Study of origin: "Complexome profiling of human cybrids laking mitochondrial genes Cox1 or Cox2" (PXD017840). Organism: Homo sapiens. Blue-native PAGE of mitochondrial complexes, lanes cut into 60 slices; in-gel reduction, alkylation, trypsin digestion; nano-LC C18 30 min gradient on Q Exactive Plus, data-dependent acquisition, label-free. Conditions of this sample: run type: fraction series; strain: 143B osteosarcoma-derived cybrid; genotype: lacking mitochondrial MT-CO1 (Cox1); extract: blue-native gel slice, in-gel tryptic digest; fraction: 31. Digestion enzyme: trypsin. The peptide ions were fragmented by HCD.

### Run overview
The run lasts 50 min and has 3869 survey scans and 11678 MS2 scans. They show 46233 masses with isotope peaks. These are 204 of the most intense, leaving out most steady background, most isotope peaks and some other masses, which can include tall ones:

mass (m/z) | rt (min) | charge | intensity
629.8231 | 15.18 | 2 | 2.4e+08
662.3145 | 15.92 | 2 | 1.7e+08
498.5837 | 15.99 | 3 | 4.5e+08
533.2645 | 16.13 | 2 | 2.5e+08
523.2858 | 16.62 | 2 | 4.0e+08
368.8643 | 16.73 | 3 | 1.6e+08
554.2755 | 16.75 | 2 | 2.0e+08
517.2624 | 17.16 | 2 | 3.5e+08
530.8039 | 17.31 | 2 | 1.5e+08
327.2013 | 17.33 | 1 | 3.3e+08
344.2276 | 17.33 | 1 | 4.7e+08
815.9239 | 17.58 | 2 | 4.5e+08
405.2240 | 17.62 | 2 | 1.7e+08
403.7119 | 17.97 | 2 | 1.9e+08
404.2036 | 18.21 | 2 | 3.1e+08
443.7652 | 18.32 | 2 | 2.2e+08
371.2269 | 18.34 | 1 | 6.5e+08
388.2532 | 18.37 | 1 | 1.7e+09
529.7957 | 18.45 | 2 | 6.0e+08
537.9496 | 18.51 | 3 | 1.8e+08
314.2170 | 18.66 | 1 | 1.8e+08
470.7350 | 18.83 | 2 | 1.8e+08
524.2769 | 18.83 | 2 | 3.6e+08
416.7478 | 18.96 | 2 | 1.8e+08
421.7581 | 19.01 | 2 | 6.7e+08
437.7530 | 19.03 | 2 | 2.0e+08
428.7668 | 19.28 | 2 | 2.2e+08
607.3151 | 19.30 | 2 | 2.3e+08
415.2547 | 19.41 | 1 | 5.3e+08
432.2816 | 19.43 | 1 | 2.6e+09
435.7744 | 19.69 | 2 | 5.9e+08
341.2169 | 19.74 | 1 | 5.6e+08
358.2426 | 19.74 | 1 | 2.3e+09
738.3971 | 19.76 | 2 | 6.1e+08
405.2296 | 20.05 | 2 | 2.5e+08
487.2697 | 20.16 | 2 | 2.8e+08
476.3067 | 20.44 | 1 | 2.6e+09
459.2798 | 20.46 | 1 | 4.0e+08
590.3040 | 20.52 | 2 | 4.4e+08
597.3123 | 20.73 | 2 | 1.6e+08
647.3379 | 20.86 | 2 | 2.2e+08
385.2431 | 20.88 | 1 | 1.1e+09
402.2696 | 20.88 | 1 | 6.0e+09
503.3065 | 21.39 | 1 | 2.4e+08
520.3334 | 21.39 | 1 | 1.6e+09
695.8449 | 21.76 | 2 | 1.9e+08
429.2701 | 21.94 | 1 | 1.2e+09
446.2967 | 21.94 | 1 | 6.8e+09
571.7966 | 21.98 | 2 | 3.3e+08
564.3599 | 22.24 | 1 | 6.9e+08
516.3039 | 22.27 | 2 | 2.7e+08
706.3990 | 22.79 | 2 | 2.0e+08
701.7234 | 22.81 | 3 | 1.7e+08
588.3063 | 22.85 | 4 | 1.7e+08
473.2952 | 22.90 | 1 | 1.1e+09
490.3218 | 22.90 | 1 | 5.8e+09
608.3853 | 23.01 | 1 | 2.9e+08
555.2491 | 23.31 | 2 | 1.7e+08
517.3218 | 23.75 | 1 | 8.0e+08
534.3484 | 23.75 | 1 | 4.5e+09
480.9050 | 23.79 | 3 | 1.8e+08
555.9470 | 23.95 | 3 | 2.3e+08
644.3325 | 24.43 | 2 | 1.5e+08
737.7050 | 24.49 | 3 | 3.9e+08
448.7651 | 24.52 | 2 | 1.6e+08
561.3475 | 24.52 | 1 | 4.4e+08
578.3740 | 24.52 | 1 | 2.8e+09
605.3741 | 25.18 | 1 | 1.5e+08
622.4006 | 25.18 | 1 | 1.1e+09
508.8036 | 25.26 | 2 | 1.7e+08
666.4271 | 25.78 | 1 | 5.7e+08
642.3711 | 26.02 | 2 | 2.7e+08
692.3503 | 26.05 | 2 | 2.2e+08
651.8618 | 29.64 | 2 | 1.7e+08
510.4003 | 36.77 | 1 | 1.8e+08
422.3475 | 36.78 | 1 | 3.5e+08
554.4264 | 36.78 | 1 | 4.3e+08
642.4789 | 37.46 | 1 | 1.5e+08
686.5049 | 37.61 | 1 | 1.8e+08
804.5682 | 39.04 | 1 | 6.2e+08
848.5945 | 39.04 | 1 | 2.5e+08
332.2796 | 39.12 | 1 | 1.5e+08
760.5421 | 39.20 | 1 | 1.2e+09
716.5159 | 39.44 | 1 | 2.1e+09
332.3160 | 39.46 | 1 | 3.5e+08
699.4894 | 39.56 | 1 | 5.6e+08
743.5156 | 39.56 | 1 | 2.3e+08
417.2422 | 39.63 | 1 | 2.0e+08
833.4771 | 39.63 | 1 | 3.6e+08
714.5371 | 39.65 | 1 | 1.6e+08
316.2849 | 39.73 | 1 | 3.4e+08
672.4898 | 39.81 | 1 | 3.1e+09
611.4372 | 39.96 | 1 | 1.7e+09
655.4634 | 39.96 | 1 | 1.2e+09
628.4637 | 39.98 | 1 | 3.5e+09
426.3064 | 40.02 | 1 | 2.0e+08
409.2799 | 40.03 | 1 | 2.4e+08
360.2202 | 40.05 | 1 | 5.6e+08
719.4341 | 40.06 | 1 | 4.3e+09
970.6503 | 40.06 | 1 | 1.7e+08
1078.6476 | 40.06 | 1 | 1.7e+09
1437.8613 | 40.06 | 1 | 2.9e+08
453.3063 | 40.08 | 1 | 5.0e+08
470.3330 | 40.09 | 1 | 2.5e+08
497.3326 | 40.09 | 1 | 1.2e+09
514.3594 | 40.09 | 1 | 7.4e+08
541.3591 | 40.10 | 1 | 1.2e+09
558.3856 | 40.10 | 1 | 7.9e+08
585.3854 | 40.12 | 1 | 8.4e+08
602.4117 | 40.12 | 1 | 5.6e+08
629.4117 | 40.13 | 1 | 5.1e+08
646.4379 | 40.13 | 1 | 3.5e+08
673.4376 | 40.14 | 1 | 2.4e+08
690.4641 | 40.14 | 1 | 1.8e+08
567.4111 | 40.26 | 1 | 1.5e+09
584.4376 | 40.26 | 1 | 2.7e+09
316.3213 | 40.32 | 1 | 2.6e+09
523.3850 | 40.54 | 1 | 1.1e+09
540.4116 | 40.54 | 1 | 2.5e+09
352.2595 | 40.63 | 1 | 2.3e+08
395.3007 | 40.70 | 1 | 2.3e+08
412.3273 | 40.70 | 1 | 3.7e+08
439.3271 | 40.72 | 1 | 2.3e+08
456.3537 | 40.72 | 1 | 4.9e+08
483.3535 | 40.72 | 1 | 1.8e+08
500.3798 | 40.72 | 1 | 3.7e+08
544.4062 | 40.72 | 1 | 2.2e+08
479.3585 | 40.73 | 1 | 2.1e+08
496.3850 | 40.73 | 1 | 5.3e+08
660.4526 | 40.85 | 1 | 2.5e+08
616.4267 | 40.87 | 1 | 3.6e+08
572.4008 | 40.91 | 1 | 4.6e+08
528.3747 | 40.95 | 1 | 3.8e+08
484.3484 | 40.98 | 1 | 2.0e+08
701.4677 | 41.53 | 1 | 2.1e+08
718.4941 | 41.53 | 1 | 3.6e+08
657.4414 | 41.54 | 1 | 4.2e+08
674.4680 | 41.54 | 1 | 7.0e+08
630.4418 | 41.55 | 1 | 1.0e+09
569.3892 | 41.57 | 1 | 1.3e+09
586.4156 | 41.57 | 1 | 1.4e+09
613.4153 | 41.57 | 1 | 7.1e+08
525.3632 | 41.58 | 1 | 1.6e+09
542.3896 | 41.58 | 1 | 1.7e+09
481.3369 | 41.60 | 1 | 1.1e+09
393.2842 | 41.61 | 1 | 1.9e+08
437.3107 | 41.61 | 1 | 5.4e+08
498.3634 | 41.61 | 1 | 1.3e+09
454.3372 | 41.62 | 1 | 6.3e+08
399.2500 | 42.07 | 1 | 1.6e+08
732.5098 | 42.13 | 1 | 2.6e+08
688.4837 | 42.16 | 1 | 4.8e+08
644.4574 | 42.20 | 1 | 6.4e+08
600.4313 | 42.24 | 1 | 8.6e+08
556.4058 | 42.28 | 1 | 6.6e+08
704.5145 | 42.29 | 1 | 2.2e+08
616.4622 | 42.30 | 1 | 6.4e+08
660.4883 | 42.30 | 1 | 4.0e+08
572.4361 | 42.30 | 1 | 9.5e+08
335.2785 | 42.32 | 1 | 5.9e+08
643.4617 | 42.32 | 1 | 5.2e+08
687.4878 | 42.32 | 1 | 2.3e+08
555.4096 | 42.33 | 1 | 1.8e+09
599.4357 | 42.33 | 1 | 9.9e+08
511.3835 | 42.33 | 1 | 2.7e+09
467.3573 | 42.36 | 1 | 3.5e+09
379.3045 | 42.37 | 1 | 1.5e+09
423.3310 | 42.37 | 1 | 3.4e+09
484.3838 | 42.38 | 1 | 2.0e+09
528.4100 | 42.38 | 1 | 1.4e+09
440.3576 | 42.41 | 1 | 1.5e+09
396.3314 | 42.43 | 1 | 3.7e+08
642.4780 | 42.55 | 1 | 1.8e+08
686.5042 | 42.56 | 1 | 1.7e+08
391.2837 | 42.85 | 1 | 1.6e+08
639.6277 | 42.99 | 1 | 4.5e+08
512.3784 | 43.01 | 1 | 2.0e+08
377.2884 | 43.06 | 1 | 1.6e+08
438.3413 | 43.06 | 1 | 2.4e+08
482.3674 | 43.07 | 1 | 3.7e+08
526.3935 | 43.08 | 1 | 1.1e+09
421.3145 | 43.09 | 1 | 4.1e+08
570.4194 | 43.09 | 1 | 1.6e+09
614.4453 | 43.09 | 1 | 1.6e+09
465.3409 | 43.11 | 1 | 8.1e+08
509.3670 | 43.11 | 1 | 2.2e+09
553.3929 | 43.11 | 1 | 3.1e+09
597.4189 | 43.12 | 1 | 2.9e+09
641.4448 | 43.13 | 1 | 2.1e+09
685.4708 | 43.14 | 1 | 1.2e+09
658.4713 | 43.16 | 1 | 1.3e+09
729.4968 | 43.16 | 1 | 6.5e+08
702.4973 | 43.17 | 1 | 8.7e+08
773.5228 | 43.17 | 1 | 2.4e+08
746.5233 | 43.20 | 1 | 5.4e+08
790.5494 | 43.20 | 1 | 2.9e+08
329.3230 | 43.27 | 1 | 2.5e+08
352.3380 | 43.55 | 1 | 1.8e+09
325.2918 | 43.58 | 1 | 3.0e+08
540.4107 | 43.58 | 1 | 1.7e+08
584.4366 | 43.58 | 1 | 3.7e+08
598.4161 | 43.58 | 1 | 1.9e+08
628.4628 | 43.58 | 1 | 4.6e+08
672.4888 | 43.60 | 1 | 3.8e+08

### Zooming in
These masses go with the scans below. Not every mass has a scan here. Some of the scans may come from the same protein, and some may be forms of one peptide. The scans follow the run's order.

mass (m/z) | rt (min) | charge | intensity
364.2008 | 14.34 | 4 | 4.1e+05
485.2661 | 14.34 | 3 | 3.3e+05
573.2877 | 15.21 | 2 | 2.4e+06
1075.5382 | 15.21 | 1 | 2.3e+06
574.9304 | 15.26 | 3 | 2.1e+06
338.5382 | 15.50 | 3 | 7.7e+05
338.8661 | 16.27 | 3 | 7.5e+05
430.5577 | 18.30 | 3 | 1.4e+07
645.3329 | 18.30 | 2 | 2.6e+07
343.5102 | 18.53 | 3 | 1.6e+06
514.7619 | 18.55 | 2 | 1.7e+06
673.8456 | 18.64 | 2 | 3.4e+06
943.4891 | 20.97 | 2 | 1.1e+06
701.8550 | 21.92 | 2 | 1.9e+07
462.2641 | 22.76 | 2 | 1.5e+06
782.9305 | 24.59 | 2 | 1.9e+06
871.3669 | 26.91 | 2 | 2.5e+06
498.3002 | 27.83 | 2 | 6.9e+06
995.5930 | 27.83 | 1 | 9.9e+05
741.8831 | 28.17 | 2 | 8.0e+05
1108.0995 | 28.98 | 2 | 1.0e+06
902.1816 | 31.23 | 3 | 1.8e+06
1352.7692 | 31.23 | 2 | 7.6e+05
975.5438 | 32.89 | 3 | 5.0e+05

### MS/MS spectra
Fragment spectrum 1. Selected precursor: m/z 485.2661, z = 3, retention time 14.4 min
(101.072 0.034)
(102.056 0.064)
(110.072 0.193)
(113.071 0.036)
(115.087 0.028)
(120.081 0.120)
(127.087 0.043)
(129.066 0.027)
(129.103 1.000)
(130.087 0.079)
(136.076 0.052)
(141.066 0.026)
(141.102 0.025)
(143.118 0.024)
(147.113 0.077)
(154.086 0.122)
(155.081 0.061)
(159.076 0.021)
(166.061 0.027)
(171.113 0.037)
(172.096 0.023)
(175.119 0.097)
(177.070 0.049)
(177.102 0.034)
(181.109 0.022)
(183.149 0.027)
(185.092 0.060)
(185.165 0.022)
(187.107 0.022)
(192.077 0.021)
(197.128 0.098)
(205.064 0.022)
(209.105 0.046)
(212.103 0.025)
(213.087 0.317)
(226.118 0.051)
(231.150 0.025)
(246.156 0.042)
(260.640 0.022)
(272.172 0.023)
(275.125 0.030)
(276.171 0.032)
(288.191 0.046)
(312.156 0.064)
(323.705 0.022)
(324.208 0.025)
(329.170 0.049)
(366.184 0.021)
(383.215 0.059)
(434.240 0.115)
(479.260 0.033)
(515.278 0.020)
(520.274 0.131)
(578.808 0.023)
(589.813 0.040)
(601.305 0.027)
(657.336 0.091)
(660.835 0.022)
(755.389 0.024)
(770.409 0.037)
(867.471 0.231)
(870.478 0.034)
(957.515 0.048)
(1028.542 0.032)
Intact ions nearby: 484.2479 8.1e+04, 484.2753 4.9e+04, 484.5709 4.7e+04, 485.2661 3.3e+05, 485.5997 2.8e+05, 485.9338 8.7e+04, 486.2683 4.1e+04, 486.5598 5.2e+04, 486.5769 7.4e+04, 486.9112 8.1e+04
Fragment ions:
ion	m/z
imm. H	110.072
imm. F	120.081
y1	175.119
y2	246.156
y4^2+	260.640
b2	276.171
PDV internal	312.156
y5^2+	329.170
y3	383.215
y7^2+	434.240
precursor-H2O^3+	479.260
y4	520.274
y10^2+	589.813
y5	657.336
y6	770.409
y7	867.471
Rank 1: FKPDVPLHHHAR
P(correct): 99%
Source protein: Intermembrane lipid transfer protein VPS13A (VPS13A, Q96RL7)

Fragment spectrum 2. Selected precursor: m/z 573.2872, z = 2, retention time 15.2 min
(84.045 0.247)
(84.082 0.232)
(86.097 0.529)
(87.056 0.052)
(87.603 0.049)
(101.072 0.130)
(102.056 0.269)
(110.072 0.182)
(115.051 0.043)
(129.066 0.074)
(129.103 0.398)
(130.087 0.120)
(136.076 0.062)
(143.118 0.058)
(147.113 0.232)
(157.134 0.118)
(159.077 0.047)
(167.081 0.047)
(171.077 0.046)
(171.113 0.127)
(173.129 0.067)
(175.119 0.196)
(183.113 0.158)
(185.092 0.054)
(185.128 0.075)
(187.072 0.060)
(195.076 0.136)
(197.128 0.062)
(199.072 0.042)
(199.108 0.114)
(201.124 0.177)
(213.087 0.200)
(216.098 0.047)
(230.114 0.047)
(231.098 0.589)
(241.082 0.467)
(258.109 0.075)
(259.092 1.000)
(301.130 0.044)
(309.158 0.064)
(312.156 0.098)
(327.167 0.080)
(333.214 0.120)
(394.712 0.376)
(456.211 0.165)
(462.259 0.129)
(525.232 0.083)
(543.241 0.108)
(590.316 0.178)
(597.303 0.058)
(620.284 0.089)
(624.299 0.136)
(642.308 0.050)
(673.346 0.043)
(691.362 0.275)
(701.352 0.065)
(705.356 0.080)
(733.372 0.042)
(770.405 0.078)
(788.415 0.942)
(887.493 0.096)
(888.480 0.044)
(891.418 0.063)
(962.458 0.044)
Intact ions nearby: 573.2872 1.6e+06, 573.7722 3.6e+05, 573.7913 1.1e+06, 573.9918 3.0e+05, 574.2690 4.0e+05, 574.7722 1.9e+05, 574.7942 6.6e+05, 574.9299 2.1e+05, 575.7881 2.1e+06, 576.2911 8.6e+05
Fragment ions:
ion	m/z
imm. E-H2O	84.045
imm. K-NH3	84.082
imm. Q	101.072
a1	102.056
y1-H2O	129.103
y1-NH3	130.087
y1	147.113
PT-CO internal	171.113
VP internal	197.128
PT internal	199.108
TQ internal	230.114
a2	231.098
b2-H2O	241.082
QE internal	258.109
b2	259.092
PTQ-H2O internal	309.158
PTQ internal	327.167
y3	333.214
y7^2+	394.712
PTQE internal	456.211
y4	462.259
PTQES internal	543.241
y5	590.316
PTQESV internal	642.308
y6-H2O	673.346
y6	691.362
y7-H2O	770.405
y7	788.415
y8	887.493
Rank 1: EEVPTQESVK
P(correct): 99%
Source protein: Intermembrane lipid transfer protein VPS13A (VPS13A, Q96RL7)

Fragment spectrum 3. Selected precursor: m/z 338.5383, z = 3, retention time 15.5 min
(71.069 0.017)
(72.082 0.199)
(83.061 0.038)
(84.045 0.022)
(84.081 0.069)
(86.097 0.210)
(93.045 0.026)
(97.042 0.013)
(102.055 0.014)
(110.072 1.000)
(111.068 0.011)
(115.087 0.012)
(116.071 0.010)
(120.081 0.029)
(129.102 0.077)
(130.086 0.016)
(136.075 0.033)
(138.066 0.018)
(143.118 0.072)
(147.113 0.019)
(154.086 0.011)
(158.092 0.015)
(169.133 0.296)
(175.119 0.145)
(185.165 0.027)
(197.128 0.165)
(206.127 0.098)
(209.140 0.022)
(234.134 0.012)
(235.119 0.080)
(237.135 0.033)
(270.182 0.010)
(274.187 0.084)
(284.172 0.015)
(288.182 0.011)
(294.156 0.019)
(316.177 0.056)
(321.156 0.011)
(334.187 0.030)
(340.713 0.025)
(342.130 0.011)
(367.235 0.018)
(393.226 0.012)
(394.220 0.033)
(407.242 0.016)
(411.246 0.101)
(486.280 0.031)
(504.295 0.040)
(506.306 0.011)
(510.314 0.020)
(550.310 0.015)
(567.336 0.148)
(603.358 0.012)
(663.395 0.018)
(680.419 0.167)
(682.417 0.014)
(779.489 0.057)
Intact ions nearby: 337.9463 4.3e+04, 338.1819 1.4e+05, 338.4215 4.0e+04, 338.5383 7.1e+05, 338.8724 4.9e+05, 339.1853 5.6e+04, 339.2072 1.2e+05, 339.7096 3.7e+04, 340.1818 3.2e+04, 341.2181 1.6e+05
Fragment ions:
ion	m/z
imm. V	72.082
imm. L/I	86.097
imm. H	110.072
y1-NH3	158.092
PV-CO internal	169.133
y1	175.119
PV internal	197.128
y3^2+	206.127
VH-CO internal	209.140
b2	235.119
VH internal	237.135
VIG internal	270.182
y2	274.187
y5^2+	284.172
GVH internal	294.156
b3-H2O	316.177
b3	334.187
y6^2+	340.713
PVIG internal	367.235
GVHV internal	393.226
y3-NH3	394.220
IGVH internal	407.242
y3	411.246
b5-H2O	486.280
b5	504.295
y4	510.314
y5-NH3	550.310
y5	567.336
b6	603.358
y6-NH3	663.395
y6	680.419
y7	779.489
Rank 1: HPVIGVHVR
P(correct): 99%
Source protein: Alpha-(1,6)-fucosyltransferase (FUT8, Q9BYC5)

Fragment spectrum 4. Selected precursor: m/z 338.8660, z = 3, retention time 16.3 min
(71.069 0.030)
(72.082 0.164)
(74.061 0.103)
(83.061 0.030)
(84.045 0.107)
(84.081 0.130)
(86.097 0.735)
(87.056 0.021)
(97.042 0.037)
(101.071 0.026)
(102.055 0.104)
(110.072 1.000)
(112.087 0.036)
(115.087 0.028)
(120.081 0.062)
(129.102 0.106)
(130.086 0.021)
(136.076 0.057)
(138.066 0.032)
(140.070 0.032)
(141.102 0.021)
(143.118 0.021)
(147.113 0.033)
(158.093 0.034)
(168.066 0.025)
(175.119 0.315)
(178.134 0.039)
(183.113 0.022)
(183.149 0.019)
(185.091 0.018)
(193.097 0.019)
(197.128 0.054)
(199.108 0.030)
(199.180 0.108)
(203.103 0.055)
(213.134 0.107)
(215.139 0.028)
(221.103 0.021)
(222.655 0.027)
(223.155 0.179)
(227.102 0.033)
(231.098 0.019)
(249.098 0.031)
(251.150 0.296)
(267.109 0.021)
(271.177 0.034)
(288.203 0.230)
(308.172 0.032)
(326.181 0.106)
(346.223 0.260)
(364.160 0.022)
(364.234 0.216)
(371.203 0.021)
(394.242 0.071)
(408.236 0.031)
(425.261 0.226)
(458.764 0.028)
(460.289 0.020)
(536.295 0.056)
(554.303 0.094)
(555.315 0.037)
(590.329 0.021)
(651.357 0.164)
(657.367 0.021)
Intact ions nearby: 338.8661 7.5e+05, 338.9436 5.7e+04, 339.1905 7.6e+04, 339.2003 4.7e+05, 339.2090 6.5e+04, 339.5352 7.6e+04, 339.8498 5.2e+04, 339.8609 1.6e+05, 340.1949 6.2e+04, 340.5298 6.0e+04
Fragment ions:
ion	m/z
imm. E-H2O	84.045
imm. L/I	86.097
imm. E	102.055
imm. H	110.072
imm. R-NH3	112.087
y1-NH3	158.093
y1	175.119
PE-CO internal	199.108
y3^2+	213.134
a2	223.155
PE internal	227.102
EH-H2O internal	249.098
b2	251.150
EH internal	267.109
y2-NH3	271.177
y2	288.203
y5^2+	326.181
b3-H2O	346.223
PEH internal	364.160
b3	364.234
y3-NH3	408.236
y3	425.261
y4-H2O	536.295
y4	554.303
b5	590.329
y5	651.357
Rank 1: HLLPEHIR
P(correct): 99%
Source protein: Mitochondrial intermediate peptidase (MIPEP, Q99797)

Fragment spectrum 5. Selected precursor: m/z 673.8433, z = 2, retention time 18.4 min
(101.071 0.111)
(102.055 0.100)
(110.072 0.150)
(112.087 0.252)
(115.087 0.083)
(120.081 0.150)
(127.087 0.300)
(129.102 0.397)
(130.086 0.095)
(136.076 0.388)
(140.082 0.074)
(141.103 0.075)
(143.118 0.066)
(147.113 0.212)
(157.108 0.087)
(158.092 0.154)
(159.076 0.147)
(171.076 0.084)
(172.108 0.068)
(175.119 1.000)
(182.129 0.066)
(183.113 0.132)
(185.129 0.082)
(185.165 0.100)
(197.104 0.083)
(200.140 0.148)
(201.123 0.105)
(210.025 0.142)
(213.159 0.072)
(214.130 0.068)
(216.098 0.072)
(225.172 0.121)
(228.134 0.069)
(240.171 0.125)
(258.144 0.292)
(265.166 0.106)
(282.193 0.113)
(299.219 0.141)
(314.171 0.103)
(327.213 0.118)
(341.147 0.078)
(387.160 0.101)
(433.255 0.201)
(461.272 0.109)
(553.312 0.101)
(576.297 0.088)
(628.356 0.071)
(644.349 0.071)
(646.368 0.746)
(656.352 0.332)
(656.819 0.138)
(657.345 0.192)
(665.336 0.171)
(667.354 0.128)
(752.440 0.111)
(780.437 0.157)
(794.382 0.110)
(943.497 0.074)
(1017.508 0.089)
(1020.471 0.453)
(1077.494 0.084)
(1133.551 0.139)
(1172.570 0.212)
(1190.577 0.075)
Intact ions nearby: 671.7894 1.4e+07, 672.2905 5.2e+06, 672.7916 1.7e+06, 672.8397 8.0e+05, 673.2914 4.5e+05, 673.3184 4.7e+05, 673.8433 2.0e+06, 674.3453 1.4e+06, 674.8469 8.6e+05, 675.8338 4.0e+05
Fragment ions:
ion	m/z
imm. E	102.055
imm. R-NH3	112.087
imm. Y	136.076
y1-H2O	157.108
y1-NH3	158.092
y1	175.119
b1	214.130
a2	299.219
b2	327.213
PEN internal	341.147
y3-NH3	387.160
b4	553.312
precursor-NH3^2+	665.336
b5	667.354
a6	752.440
b6	780.437
y6	794.382
b7	943.497
y8	1020.471
y9	1133.551
b9	1172.570
Rank 1: [Carbamidomethyl]-RLPENLYNDR
P(correct): 85%
Source protein: Cytochrome b-c1 complex subunit 7 (UQCRB, P14927)

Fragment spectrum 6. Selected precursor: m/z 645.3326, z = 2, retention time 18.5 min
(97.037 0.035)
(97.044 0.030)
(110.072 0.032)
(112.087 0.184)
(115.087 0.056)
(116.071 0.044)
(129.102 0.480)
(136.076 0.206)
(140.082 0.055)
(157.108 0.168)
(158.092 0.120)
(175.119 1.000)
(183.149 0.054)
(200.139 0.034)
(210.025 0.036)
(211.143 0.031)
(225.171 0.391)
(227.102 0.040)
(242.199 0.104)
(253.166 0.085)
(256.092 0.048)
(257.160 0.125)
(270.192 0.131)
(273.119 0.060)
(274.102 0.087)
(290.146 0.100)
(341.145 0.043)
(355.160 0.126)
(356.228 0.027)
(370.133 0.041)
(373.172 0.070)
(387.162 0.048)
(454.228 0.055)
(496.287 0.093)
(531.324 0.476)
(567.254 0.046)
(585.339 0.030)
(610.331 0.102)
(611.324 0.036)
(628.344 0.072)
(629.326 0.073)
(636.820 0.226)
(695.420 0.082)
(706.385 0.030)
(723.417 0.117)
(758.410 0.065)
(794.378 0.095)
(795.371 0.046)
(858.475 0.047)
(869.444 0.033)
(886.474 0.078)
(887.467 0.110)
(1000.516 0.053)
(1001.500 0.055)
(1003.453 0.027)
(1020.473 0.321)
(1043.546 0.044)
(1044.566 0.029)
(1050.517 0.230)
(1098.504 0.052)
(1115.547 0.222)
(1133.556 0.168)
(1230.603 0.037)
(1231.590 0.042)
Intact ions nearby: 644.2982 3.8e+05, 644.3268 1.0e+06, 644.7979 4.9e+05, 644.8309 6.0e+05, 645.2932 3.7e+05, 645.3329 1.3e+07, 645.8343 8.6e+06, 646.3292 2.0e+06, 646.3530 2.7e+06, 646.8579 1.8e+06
Against scan 5, this peptide measures about 57.02 Da lighter. Shared peaks include scan 5's y1, y6, y8 and y9. Shifted by that mass: that scan's b2 to 270.192, b4 to 496.287, b5 to 610.331, b6 to 723.417, b7 to 886.474.
Fragment ions:
ion	m/z
imm. R-NH3	112.087
imm. Y	136.076
y1-H2O	157.108
y1-NH3	158.092
y1	175.119
LP-CO internal	183.149
LP internal	211.143
PE internal	227.102
a2	242.199
b2-NH3	253.166
b2	270.192
y2-NH3	273.119
y2	290.146
PEN internal	341.145
y3-NH3	387.162
LPEN internal	454.228
b4	496.287
y4	567.254
b5	610.331
precursor-NH3^2+	636.820
a6	695.420
b6-NH3	706.385
b6	723.417
y6	794.378
b7-NH3	869.444
b7	886.474
b8	1000.516
y8-NH3	1003.453
y8	1020.473
b9	1115.547
y9	1133.556
Rank 1: RLPENLYNDR
P(correct): 99%
Source protein: Cytochrome b-c1 complex subunit 7 (UQCRB, P14927)

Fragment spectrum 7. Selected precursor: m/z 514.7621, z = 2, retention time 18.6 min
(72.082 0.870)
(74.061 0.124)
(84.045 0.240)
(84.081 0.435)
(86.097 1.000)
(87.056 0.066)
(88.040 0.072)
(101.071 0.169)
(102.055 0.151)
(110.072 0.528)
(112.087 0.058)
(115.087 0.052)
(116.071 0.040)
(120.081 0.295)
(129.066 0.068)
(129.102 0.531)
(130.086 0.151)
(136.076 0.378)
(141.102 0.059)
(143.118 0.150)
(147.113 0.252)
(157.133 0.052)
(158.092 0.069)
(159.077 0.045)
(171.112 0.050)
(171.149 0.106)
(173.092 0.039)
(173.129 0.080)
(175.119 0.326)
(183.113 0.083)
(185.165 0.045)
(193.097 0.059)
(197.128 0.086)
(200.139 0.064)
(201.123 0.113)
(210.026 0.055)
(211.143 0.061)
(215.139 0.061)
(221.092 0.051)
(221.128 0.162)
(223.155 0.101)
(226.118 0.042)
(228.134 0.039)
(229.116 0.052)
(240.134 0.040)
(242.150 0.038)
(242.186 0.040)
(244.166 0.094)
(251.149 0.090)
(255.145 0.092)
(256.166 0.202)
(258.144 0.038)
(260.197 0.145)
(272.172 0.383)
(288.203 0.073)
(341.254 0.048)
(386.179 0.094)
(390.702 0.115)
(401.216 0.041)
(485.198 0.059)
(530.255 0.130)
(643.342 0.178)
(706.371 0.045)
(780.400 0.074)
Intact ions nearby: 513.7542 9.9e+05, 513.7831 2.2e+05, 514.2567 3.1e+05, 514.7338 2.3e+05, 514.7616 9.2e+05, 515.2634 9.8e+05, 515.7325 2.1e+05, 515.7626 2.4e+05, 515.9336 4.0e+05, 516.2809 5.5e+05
Fragment ions:
ion	m/z
a1	74.061
imm. E-H2O	84.045
imm. L/I	86.097
imm. E	102.055
imm. H	110.072
imm. R-NH3	112.087
imm. F	120.081
y1-NH3	158.092
y1	175.119
a2	221.128
y2-NH3	255.145
y2	272.172
b3	386.179
y6^2+	390.702
y3	401.216
y4	530.255
y5	643.342
y6	780.400
Rank 1: TFHIEEPR
P(correct): 99%
Source protein: GPI-anchor transamidase component PIGT (PIGT, Q969N2)

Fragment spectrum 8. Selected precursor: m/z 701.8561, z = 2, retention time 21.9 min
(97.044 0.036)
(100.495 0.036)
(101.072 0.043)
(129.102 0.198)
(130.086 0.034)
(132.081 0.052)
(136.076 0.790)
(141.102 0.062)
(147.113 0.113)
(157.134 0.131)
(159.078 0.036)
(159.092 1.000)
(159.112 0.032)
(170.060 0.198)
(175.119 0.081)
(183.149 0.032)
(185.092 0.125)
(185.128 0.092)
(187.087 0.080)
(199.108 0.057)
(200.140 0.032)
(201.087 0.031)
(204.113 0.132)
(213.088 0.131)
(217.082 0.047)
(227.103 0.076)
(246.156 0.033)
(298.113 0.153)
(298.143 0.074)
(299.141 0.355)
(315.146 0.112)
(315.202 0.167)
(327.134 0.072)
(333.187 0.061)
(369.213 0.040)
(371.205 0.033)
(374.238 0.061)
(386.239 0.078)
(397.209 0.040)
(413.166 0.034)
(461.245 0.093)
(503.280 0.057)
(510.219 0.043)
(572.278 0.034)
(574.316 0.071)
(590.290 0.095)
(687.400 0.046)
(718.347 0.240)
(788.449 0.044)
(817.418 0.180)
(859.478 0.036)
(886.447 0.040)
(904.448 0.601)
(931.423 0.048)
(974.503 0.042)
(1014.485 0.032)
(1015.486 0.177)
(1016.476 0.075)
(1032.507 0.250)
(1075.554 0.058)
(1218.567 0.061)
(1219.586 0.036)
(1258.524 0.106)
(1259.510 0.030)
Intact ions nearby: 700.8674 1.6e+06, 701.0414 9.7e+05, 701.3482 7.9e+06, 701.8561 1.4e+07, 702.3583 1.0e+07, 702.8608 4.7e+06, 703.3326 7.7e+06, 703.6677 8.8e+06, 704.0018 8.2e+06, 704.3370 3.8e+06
Fragment ions:
ion	m/z
imm. Q	101.072
a2	157.134
imm. W	159.092
y1	175.119
b2	185.128
y2	246.156
WQ internal	315.146
y3	333.187
b3	371.205
y4	461.245
y5-H2O	572.278
y5	590.290
y6	718.347
y7	817.418
y8-H2O	886.447
y8	904.448
y9-H2O	1014.485
y9-NH3	1015.486
y9	1032.507
Rank 1: ALWQSVQEQSAR
P(correct): 99%
Source protein: 4-hydroxyphenylpyruvate dioxygenase-like protein (HPDL, Q96IR7)

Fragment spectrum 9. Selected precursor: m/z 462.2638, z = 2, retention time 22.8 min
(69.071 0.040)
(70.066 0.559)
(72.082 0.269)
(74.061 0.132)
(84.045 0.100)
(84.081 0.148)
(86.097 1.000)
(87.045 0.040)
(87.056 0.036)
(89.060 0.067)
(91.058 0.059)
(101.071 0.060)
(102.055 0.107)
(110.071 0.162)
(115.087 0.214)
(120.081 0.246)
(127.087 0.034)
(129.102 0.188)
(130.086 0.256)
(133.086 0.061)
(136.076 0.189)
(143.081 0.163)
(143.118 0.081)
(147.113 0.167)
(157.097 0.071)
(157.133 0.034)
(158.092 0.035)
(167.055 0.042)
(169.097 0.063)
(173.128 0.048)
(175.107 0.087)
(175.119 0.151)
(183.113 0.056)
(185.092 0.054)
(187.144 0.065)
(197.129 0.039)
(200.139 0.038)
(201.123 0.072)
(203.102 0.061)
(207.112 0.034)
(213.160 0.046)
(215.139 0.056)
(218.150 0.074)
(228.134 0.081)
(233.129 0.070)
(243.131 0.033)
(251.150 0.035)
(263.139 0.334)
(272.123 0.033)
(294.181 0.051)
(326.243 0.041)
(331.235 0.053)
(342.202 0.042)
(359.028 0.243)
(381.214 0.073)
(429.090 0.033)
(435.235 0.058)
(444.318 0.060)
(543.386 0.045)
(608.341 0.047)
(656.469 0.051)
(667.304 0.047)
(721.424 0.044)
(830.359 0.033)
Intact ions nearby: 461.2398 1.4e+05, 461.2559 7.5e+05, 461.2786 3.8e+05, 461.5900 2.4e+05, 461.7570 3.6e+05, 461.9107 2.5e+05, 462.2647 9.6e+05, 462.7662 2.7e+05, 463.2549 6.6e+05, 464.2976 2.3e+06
Fragment ions:
ion	m/z
a1	74.061
imm. K-NH3	84.081
imm. L/I	86.097
imm. N	87.056
imm. F	120.081
y1-H2O	129.102
y1-NH3	130.086
y1	147.113
a2	175.107
b2-H2O	185.092
b2	203.102
y2	294.181
y3	381.214
y5	608.341
y6	721.424
Rank 1: TTLNISFK
P(correct): 99%
Source protein: Intermembrane lipid transfer protein VPS13A (VPS13A, Q96RL7)

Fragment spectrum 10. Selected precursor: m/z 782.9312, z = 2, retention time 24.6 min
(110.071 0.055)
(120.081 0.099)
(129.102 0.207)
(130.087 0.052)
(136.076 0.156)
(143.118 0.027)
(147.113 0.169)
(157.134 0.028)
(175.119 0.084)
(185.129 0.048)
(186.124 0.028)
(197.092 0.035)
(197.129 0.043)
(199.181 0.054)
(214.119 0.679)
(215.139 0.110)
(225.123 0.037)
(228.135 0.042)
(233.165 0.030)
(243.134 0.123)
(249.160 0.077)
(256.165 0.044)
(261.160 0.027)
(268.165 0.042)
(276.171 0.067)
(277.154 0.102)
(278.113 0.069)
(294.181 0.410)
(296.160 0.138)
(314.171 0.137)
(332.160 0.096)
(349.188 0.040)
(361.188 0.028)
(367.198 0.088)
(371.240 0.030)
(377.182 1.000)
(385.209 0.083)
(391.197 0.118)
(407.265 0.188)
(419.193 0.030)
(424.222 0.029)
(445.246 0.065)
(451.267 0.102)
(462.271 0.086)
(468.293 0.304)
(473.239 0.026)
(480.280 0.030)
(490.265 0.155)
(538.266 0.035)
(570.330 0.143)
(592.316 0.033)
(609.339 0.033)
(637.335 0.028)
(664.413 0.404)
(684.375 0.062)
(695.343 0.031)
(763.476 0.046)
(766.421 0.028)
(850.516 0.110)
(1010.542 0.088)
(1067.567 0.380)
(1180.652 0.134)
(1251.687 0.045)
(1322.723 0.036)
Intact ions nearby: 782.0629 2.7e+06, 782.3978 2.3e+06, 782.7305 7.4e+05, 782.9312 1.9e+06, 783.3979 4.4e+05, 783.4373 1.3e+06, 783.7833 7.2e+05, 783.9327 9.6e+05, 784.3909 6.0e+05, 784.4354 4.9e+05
Fragment ions:
ion	m/z
y1	175.119
a2	215.139
b2-H2O	225.123
b2	243.134
LAA internal	256.165
PVP internal	294.181
b3-H2O	296.160
b3	314.171
b4-H2O	367.198
y3	371.240
b4	385.209
y4-NH3	451.267
y4	468.293
b5-H2O	480.280
y6	664.413
y7	763.476
y8	850.516
y9	1010.542
y10	1067.567
y11	1180.652
y12	1251.687
y13	1322.723
Rank 1: ELAALGC[Carbamidomethyl]SVPVPPVR
P(correct): 99%
Source protein: 4-hydroxyphenylpyruvate dioxygenase-like protein (HPDL, Q96IR7)

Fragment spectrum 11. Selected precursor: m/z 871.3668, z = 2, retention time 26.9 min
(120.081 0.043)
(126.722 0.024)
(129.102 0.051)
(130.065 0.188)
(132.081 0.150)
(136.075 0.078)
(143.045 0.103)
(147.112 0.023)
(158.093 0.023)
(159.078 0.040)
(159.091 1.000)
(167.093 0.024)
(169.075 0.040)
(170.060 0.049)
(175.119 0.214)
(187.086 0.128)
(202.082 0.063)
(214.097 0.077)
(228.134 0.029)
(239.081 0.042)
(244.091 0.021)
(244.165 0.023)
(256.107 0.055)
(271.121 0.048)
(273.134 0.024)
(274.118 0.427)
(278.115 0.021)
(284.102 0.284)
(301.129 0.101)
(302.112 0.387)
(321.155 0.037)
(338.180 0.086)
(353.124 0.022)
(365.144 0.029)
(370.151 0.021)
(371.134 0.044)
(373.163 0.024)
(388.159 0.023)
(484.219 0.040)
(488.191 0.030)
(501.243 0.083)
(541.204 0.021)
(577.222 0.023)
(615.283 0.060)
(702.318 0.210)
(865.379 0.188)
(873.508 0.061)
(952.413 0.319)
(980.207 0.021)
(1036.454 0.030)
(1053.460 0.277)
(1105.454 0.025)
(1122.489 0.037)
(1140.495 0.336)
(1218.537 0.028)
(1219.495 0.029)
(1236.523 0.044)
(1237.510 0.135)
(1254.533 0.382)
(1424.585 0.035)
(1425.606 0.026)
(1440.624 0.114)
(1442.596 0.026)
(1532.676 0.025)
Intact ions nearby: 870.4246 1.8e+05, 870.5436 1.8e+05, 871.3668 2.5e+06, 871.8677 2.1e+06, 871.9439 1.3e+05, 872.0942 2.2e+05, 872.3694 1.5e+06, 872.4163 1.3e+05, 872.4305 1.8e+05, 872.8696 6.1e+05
Fragment ions:
ion	m/z
imm. Y	136.075
y1-NH3	158.093
imm. W	159.091
y1	175.119
NS internal	202.082
WN-CO internal	273.134
a2	274.118
NY internal	278.115
b2-H2O	284.102
WN internal	301.129
b2	302.112
y2-NH3	321.155
y2	338.180
YSN internal	365.144
WNS-H2O internal	370.151
WW internal	373.163
WNS internal	388.159
y3-NH3	484.219
b3	488.191
y3	501.243
y4	615.283
y5	702.318
y6	865.379
y7	952.413
y8	1053.460
y9-H2O	1122.489
y9	1140.495
y10-H2O	1236.523
y10-NH3	1237.510
y10	1254.533
y11	1440.624
Rank 1: DWWNSTSYSNYYR
P(correct): 99%
Source protein: Sterol O-acyltransferase 1 (SOAT1, P35610)

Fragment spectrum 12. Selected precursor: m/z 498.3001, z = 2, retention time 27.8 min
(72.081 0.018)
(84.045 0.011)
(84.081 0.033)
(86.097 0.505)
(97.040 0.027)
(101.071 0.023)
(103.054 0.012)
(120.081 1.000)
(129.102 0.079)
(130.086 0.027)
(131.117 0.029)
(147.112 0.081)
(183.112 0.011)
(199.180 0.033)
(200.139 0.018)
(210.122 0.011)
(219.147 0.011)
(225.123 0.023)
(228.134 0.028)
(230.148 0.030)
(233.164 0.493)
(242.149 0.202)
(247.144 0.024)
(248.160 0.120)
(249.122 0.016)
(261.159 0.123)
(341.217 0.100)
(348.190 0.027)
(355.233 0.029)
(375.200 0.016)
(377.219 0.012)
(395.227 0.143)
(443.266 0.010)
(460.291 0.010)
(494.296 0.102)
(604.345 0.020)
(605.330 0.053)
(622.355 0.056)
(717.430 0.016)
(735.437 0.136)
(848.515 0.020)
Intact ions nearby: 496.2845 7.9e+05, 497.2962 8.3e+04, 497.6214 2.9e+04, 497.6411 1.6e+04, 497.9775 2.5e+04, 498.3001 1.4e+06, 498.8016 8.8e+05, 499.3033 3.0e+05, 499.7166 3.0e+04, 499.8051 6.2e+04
Fragment ions:
ion	m/z
imm. V	72.081
imm. Q-NH3	84.045
imm. K-NH3	84.081
imm. L/I	86.097
imm. Q	101.071
imm. F	120.081
y1-H2O	129.102
y1-NH3	130.086
y1	147.112
QV-CO internal	200.139
VF-CO internal	219.147
QV internal	228.134
y2-H2O	230.148
a2	233.164
LQ internal	242.149
VF internal	247.144
y2	248.160
FT internal	249.122
b2	261.159
LQV internal	341.217
VFT internal	348.190
LLQ internal	355.233
QVF internal	375.200
y3-H2O	377.219
y3	395.227
y4	494.296
y5-H2O	604.345
y5-NH3	605.330
y5	622.355
y6-H2O	717.430
y6	735.437
y7	848.515
Rank 1: FLLQVFTK
P(correct): 99%
Source protein: 4-hydroxyphenylpyruvate dioxygenase-like protein (HPDL, Q96IR7)

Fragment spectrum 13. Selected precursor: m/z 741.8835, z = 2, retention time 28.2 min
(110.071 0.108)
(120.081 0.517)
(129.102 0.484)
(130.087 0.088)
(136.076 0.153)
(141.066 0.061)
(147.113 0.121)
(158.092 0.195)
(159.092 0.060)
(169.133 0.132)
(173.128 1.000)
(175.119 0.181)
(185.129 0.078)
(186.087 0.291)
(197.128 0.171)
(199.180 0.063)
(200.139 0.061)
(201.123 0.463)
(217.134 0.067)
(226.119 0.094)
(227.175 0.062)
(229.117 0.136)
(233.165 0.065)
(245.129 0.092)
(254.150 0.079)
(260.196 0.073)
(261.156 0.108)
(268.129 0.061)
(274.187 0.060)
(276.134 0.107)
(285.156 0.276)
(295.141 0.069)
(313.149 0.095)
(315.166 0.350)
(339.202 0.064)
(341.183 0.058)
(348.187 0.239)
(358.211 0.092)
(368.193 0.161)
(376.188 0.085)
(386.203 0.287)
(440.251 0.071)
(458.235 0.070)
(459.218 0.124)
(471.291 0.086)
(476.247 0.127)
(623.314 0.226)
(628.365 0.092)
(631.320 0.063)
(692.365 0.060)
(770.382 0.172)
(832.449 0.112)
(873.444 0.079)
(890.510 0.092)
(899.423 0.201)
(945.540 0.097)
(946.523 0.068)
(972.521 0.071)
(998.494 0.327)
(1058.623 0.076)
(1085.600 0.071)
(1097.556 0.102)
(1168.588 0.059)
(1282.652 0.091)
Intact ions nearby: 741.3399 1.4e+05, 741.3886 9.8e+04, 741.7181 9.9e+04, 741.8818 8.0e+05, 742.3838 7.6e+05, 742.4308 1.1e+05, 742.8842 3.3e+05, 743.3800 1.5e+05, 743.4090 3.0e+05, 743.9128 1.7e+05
Fragment ions:
ion	m/z
imm. F	120.081
y1-H2O	129.102
y1-NH3	130.087
y1	147.113
NA-CO internal	158.092
a2	173.128
NA internal	186.087
b2	201.123
VE internal	229.117
y2	261.156
FQ internal	276.134
VNA internal	285.156
FF internal	295.141
b3	315.166
y3	348.187
b4-H2O	368.193
VEF internal	376.188
b4	386.203
y4-H2O	458.235
y4-NH3	459.218
y4	476.247
y5	623.314
y6	770.382
y7	899.423
y8	998.494
y9	1097.556
y10	1168.588
y11	1282.652
Rank 1: TVNAVVEFFQSNK
P(correct): 99%
Source protein: Intermembrane lipid transfer protein VPS13C (VPS13C, Q709C8)

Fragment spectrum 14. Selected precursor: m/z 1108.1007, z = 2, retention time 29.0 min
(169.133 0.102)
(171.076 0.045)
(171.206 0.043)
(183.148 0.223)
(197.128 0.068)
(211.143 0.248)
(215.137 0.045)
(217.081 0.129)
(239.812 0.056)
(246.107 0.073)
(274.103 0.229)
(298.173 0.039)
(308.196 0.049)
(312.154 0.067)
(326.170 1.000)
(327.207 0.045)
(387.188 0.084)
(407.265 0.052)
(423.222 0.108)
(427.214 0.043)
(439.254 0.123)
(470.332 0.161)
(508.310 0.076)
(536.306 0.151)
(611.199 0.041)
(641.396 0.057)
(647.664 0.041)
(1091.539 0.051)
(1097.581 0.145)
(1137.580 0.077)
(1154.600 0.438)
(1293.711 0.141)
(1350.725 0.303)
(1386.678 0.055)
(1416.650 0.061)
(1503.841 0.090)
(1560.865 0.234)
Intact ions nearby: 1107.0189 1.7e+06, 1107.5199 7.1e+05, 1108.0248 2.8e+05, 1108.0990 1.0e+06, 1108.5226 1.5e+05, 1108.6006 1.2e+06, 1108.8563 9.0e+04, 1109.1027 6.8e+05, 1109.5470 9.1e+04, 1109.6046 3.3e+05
Fragment ions:
ion	m/z
b2	217.081
VPT internal	298.173
PLP internal	308.196
b3-H2O	312.154
PLD internal	326.170
PLPV internal	407.265
PLDP internal	423.222
b4	427.214
LPLD internal	439.254
y4	470.332
PLDPL internal	536.306
y6	641.396
y10-NH3	1137.580
y10	1154.600
y12	1350.725
y14	1560.865
Rank 1: SELPLDPLPVPTE[Carbamidomethyl]EGNPLLK
P(correct): 20%
Runners-up: SELPLDPLPVPTEE[Carbamidomethyl]GNPLLK - 20%
The site of the modification is ambiguous.
Source protein: Neutral amino acid transporter B(0) (SLC1A5, Q15758), if the peptide is right

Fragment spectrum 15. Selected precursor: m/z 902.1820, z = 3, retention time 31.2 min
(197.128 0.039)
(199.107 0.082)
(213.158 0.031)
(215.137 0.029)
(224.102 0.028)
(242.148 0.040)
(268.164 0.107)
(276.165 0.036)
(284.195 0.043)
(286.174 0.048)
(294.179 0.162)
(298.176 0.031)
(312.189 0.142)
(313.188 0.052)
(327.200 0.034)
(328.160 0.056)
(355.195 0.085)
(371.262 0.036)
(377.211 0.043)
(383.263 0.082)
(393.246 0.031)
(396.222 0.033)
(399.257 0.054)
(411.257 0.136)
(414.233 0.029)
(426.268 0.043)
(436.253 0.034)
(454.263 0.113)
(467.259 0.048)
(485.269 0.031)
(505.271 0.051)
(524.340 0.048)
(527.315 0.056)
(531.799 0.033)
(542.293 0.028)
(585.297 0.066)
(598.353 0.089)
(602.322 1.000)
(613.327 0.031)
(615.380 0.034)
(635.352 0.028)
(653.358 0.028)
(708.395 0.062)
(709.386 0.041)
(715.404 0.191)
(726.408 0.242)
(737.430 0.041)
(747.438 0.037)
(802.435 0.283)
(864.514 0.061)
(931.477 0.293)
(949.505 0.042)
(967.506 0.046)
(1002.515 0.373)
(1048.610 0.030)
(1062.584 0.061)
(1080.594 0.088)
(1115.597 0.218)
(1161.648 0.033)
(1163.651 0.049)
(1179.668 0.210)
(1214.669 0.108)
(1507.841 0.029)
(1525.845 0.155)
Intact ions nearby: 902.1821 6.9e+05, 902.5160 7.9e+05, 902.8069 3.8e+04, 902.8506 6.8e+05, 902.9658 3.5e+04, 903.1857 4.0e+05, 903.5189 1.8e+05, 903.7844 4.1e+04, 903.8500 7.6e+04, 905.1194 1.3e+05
Fragment ions:
ion	m/z
b2-H2O	197.128
PT internal	199.107
IV internal	213.158
b2	215.137
LQ internal	242.148
b3-H2O	268.164
y2	276.165
VLA internal	284.195
b3	286.174
PTL-H2O internal	294.179
VPT internal	298.176
PTL internal	312.189
QAQ internal	328.160
PGSI internal	355.195
a4	371.262
y3	377.211
b4	399.257
IVPT internal	411.257
TALQ internal	414.233
PGSIV internal	454.263
y5	505.271
PTLVL internal	524.340
b5	527.315
y6-NH3	585.297
b6	598.353
y6	602.322
b7-H2O	708.395
b7-NH3	709.386
y7	715.404
b7	726.408
y8	802.435
y9	931.477
b10-H2O	949.505
b10	967.506
y10	1002.515
b11-H2O	1062.584
b11	1080.594
y11	1115.597
b12-H2O	1161.648
b12	1179.668
y12	1214.669
y15-H2O	1507.841
y15	1525.845
Rank 1: LTALQAQPGSIVPTLVLAESLPGATTR
P(correct): 99%
Source protein: 4-hydroxyphenylpyruvate dioxygenase-like protein (HPDL, Q96IR7)

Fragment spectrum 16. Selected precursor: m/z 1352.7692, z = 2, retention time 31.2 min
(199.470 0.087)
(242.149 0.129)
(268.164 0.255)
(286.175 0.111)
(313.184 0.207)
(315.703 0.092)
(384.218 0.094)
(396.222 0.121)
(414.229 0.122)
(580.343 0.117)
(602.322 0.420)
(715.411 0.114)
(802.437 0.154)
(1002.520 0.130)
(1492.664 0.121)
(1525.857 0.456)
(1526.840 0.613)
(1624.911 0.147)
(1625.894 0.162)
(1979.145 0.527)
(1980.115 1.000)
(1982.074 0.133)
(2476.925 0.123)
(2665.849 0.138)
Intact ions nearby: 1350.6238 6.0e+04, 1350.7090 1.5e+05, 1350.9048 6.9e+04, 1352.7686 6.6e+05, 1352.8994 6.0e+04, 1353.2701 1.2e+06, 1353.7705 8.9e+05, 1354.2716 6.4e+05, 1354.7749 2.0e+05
The same neutral mass as scan 15, in a different charge state and at about the same time. Shared peaks include scan 15's b3, y6, y7, y8, y10 and y15.
Fragment ions:
ion	m/z
LQ internal	242.149
b3-H2O	268.164
b3	286.175
ALQ internal	313.184
b6-H2O	580.343
y6	602.322
y7	715.411
y8	802.437
y10	1002.520
y15	1525.857
y16	1624.911
y20	1979.145
Rank 1: LTALQAQPGSIVPTLVLAESLPGATTR
P(correct): 90%
Source protein: 4-hydroxyphenylpyruvate dioxygenase-like protein (HPDL, Q96IR7)

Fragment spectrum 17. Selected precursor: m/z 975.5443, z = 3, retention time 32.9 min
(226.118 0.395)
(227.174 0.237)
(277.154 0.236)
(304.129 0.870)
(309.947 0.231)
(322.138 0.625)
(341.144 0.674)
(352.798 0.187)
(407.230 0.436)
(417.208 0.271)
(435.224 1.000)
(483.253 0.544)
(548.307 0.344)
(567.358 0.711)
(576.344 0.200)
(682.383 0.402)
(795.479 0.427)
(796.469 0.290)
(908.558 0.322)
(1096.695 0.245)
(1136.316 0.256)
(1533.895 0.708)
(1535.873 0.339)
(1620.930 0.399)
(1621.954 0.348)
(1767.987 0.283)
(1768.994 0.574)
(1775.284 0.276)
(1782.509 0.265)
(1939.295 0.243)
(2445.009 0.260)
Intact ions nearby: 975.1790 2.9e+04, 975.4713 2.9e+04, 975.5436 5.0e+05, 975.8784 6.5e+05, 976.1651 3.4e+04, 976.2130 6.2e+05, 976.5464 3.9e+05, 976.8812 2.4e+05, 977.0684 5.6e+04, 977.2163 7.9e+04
Fragment ions:
ion	m/z
PQ internal	226.118
II internal	227.174
YI internal	277.154
b3-H2O	304.129
b3	322.138
PQD internal	341.144
a4	407.230
b4-H2O	417.208
b4	435.224
b5	548.307
y5	567.358
y6	682.383
y7	795.479
y8	908.558
y14	1533.895
y15	1620.930
y16	1767.987
y16 isotope	1768.994
Rank 1: ASYIIVPQDGIFSPTSNLLLLDLGHLK
P(correct): 90%
Source protein: Intermembrane lipid transfer protein VPS13A (VPS13A, Q96RL7)

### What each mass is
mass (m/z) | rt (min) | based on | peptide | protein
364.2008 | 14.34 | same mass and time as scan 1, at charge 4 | FKPDVPLHHHAR | VPS13A
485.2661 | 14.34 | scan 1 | FKPDVPLHHHAR | VPS13A
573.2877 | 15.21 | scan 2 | EEVPTQESVK | VPS13A
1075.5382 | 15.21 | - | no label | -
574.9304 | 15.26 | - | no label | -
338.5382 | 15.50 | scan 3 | HPVIGVHVR | FUT8
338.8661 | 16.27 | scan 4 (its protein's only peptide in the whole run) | HLLPEHIR | MIPEP (rests on one peptide)
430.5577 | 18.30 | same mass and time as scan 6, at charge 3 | RLPENLYNDR | UQCRB
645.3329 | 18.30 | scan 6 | RLPENLYNDR | UQCRB
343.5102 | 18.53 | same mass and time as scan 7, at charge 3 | TFHIEEPR | PIGT
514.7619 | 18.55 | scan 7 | TFHIEEPR | PIGT
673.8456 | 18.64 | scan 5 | [Carbamidomethyl]-RLPENLYNDR | UQCRB
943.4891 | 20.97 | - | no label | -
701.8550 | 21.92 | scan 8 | ALWQSVQEQSAR | HPDL
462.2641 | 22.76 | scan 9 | TTLNISFK | VPS13A
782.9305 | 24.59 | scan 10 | ELAALGC[Carbamidomethyl]SVPVPPVR | HPDL
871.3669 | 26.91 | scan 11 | DWWNSTSYSNYYR | SOAT1
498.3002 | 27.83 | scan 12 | FLLQVFTK | HPDL
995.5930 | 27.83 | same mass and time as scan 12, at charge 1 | FLLQVFTK | HPDL
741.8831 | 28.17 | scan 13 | TVNAVVEFFQSNK | VPS13C
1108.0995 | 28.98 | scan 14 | SELPLDPLPVPTE[Carbamidomethyl]EGNPLLK (only a guess) | SLC1A5, if the peptide is right
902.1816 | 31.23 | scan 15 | LTALQAQPGSIVPTLVLAESLPGATTR | HPDL
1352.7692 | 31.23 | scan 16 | LTALQAQPGSIVPTLVLAESLPGATTR | HPDL
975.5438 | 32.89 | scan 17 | ASYIIVPQDGIFSPTSNLLLLDLGHLK | VPS13A

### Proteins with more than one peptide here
- Scans 1, 2, 9 and 17: 4 peptides of Intermembrane lipid transfer protein VPS13A (VPS13A, Q96RL7). These scans cover residues 317-328, 653-679, 1392-1399 and 1542-1551 of its 3174 residues.
- Scans 8, 10, 12, 15 and 16: 4 peptides of 4-hydroxyphenylpyruvate dioxygenase-like protein (HPDL, Q96IR7). These scans cover residues 94-108, 214-240, 321-328 and 356-367 of its 371 residues.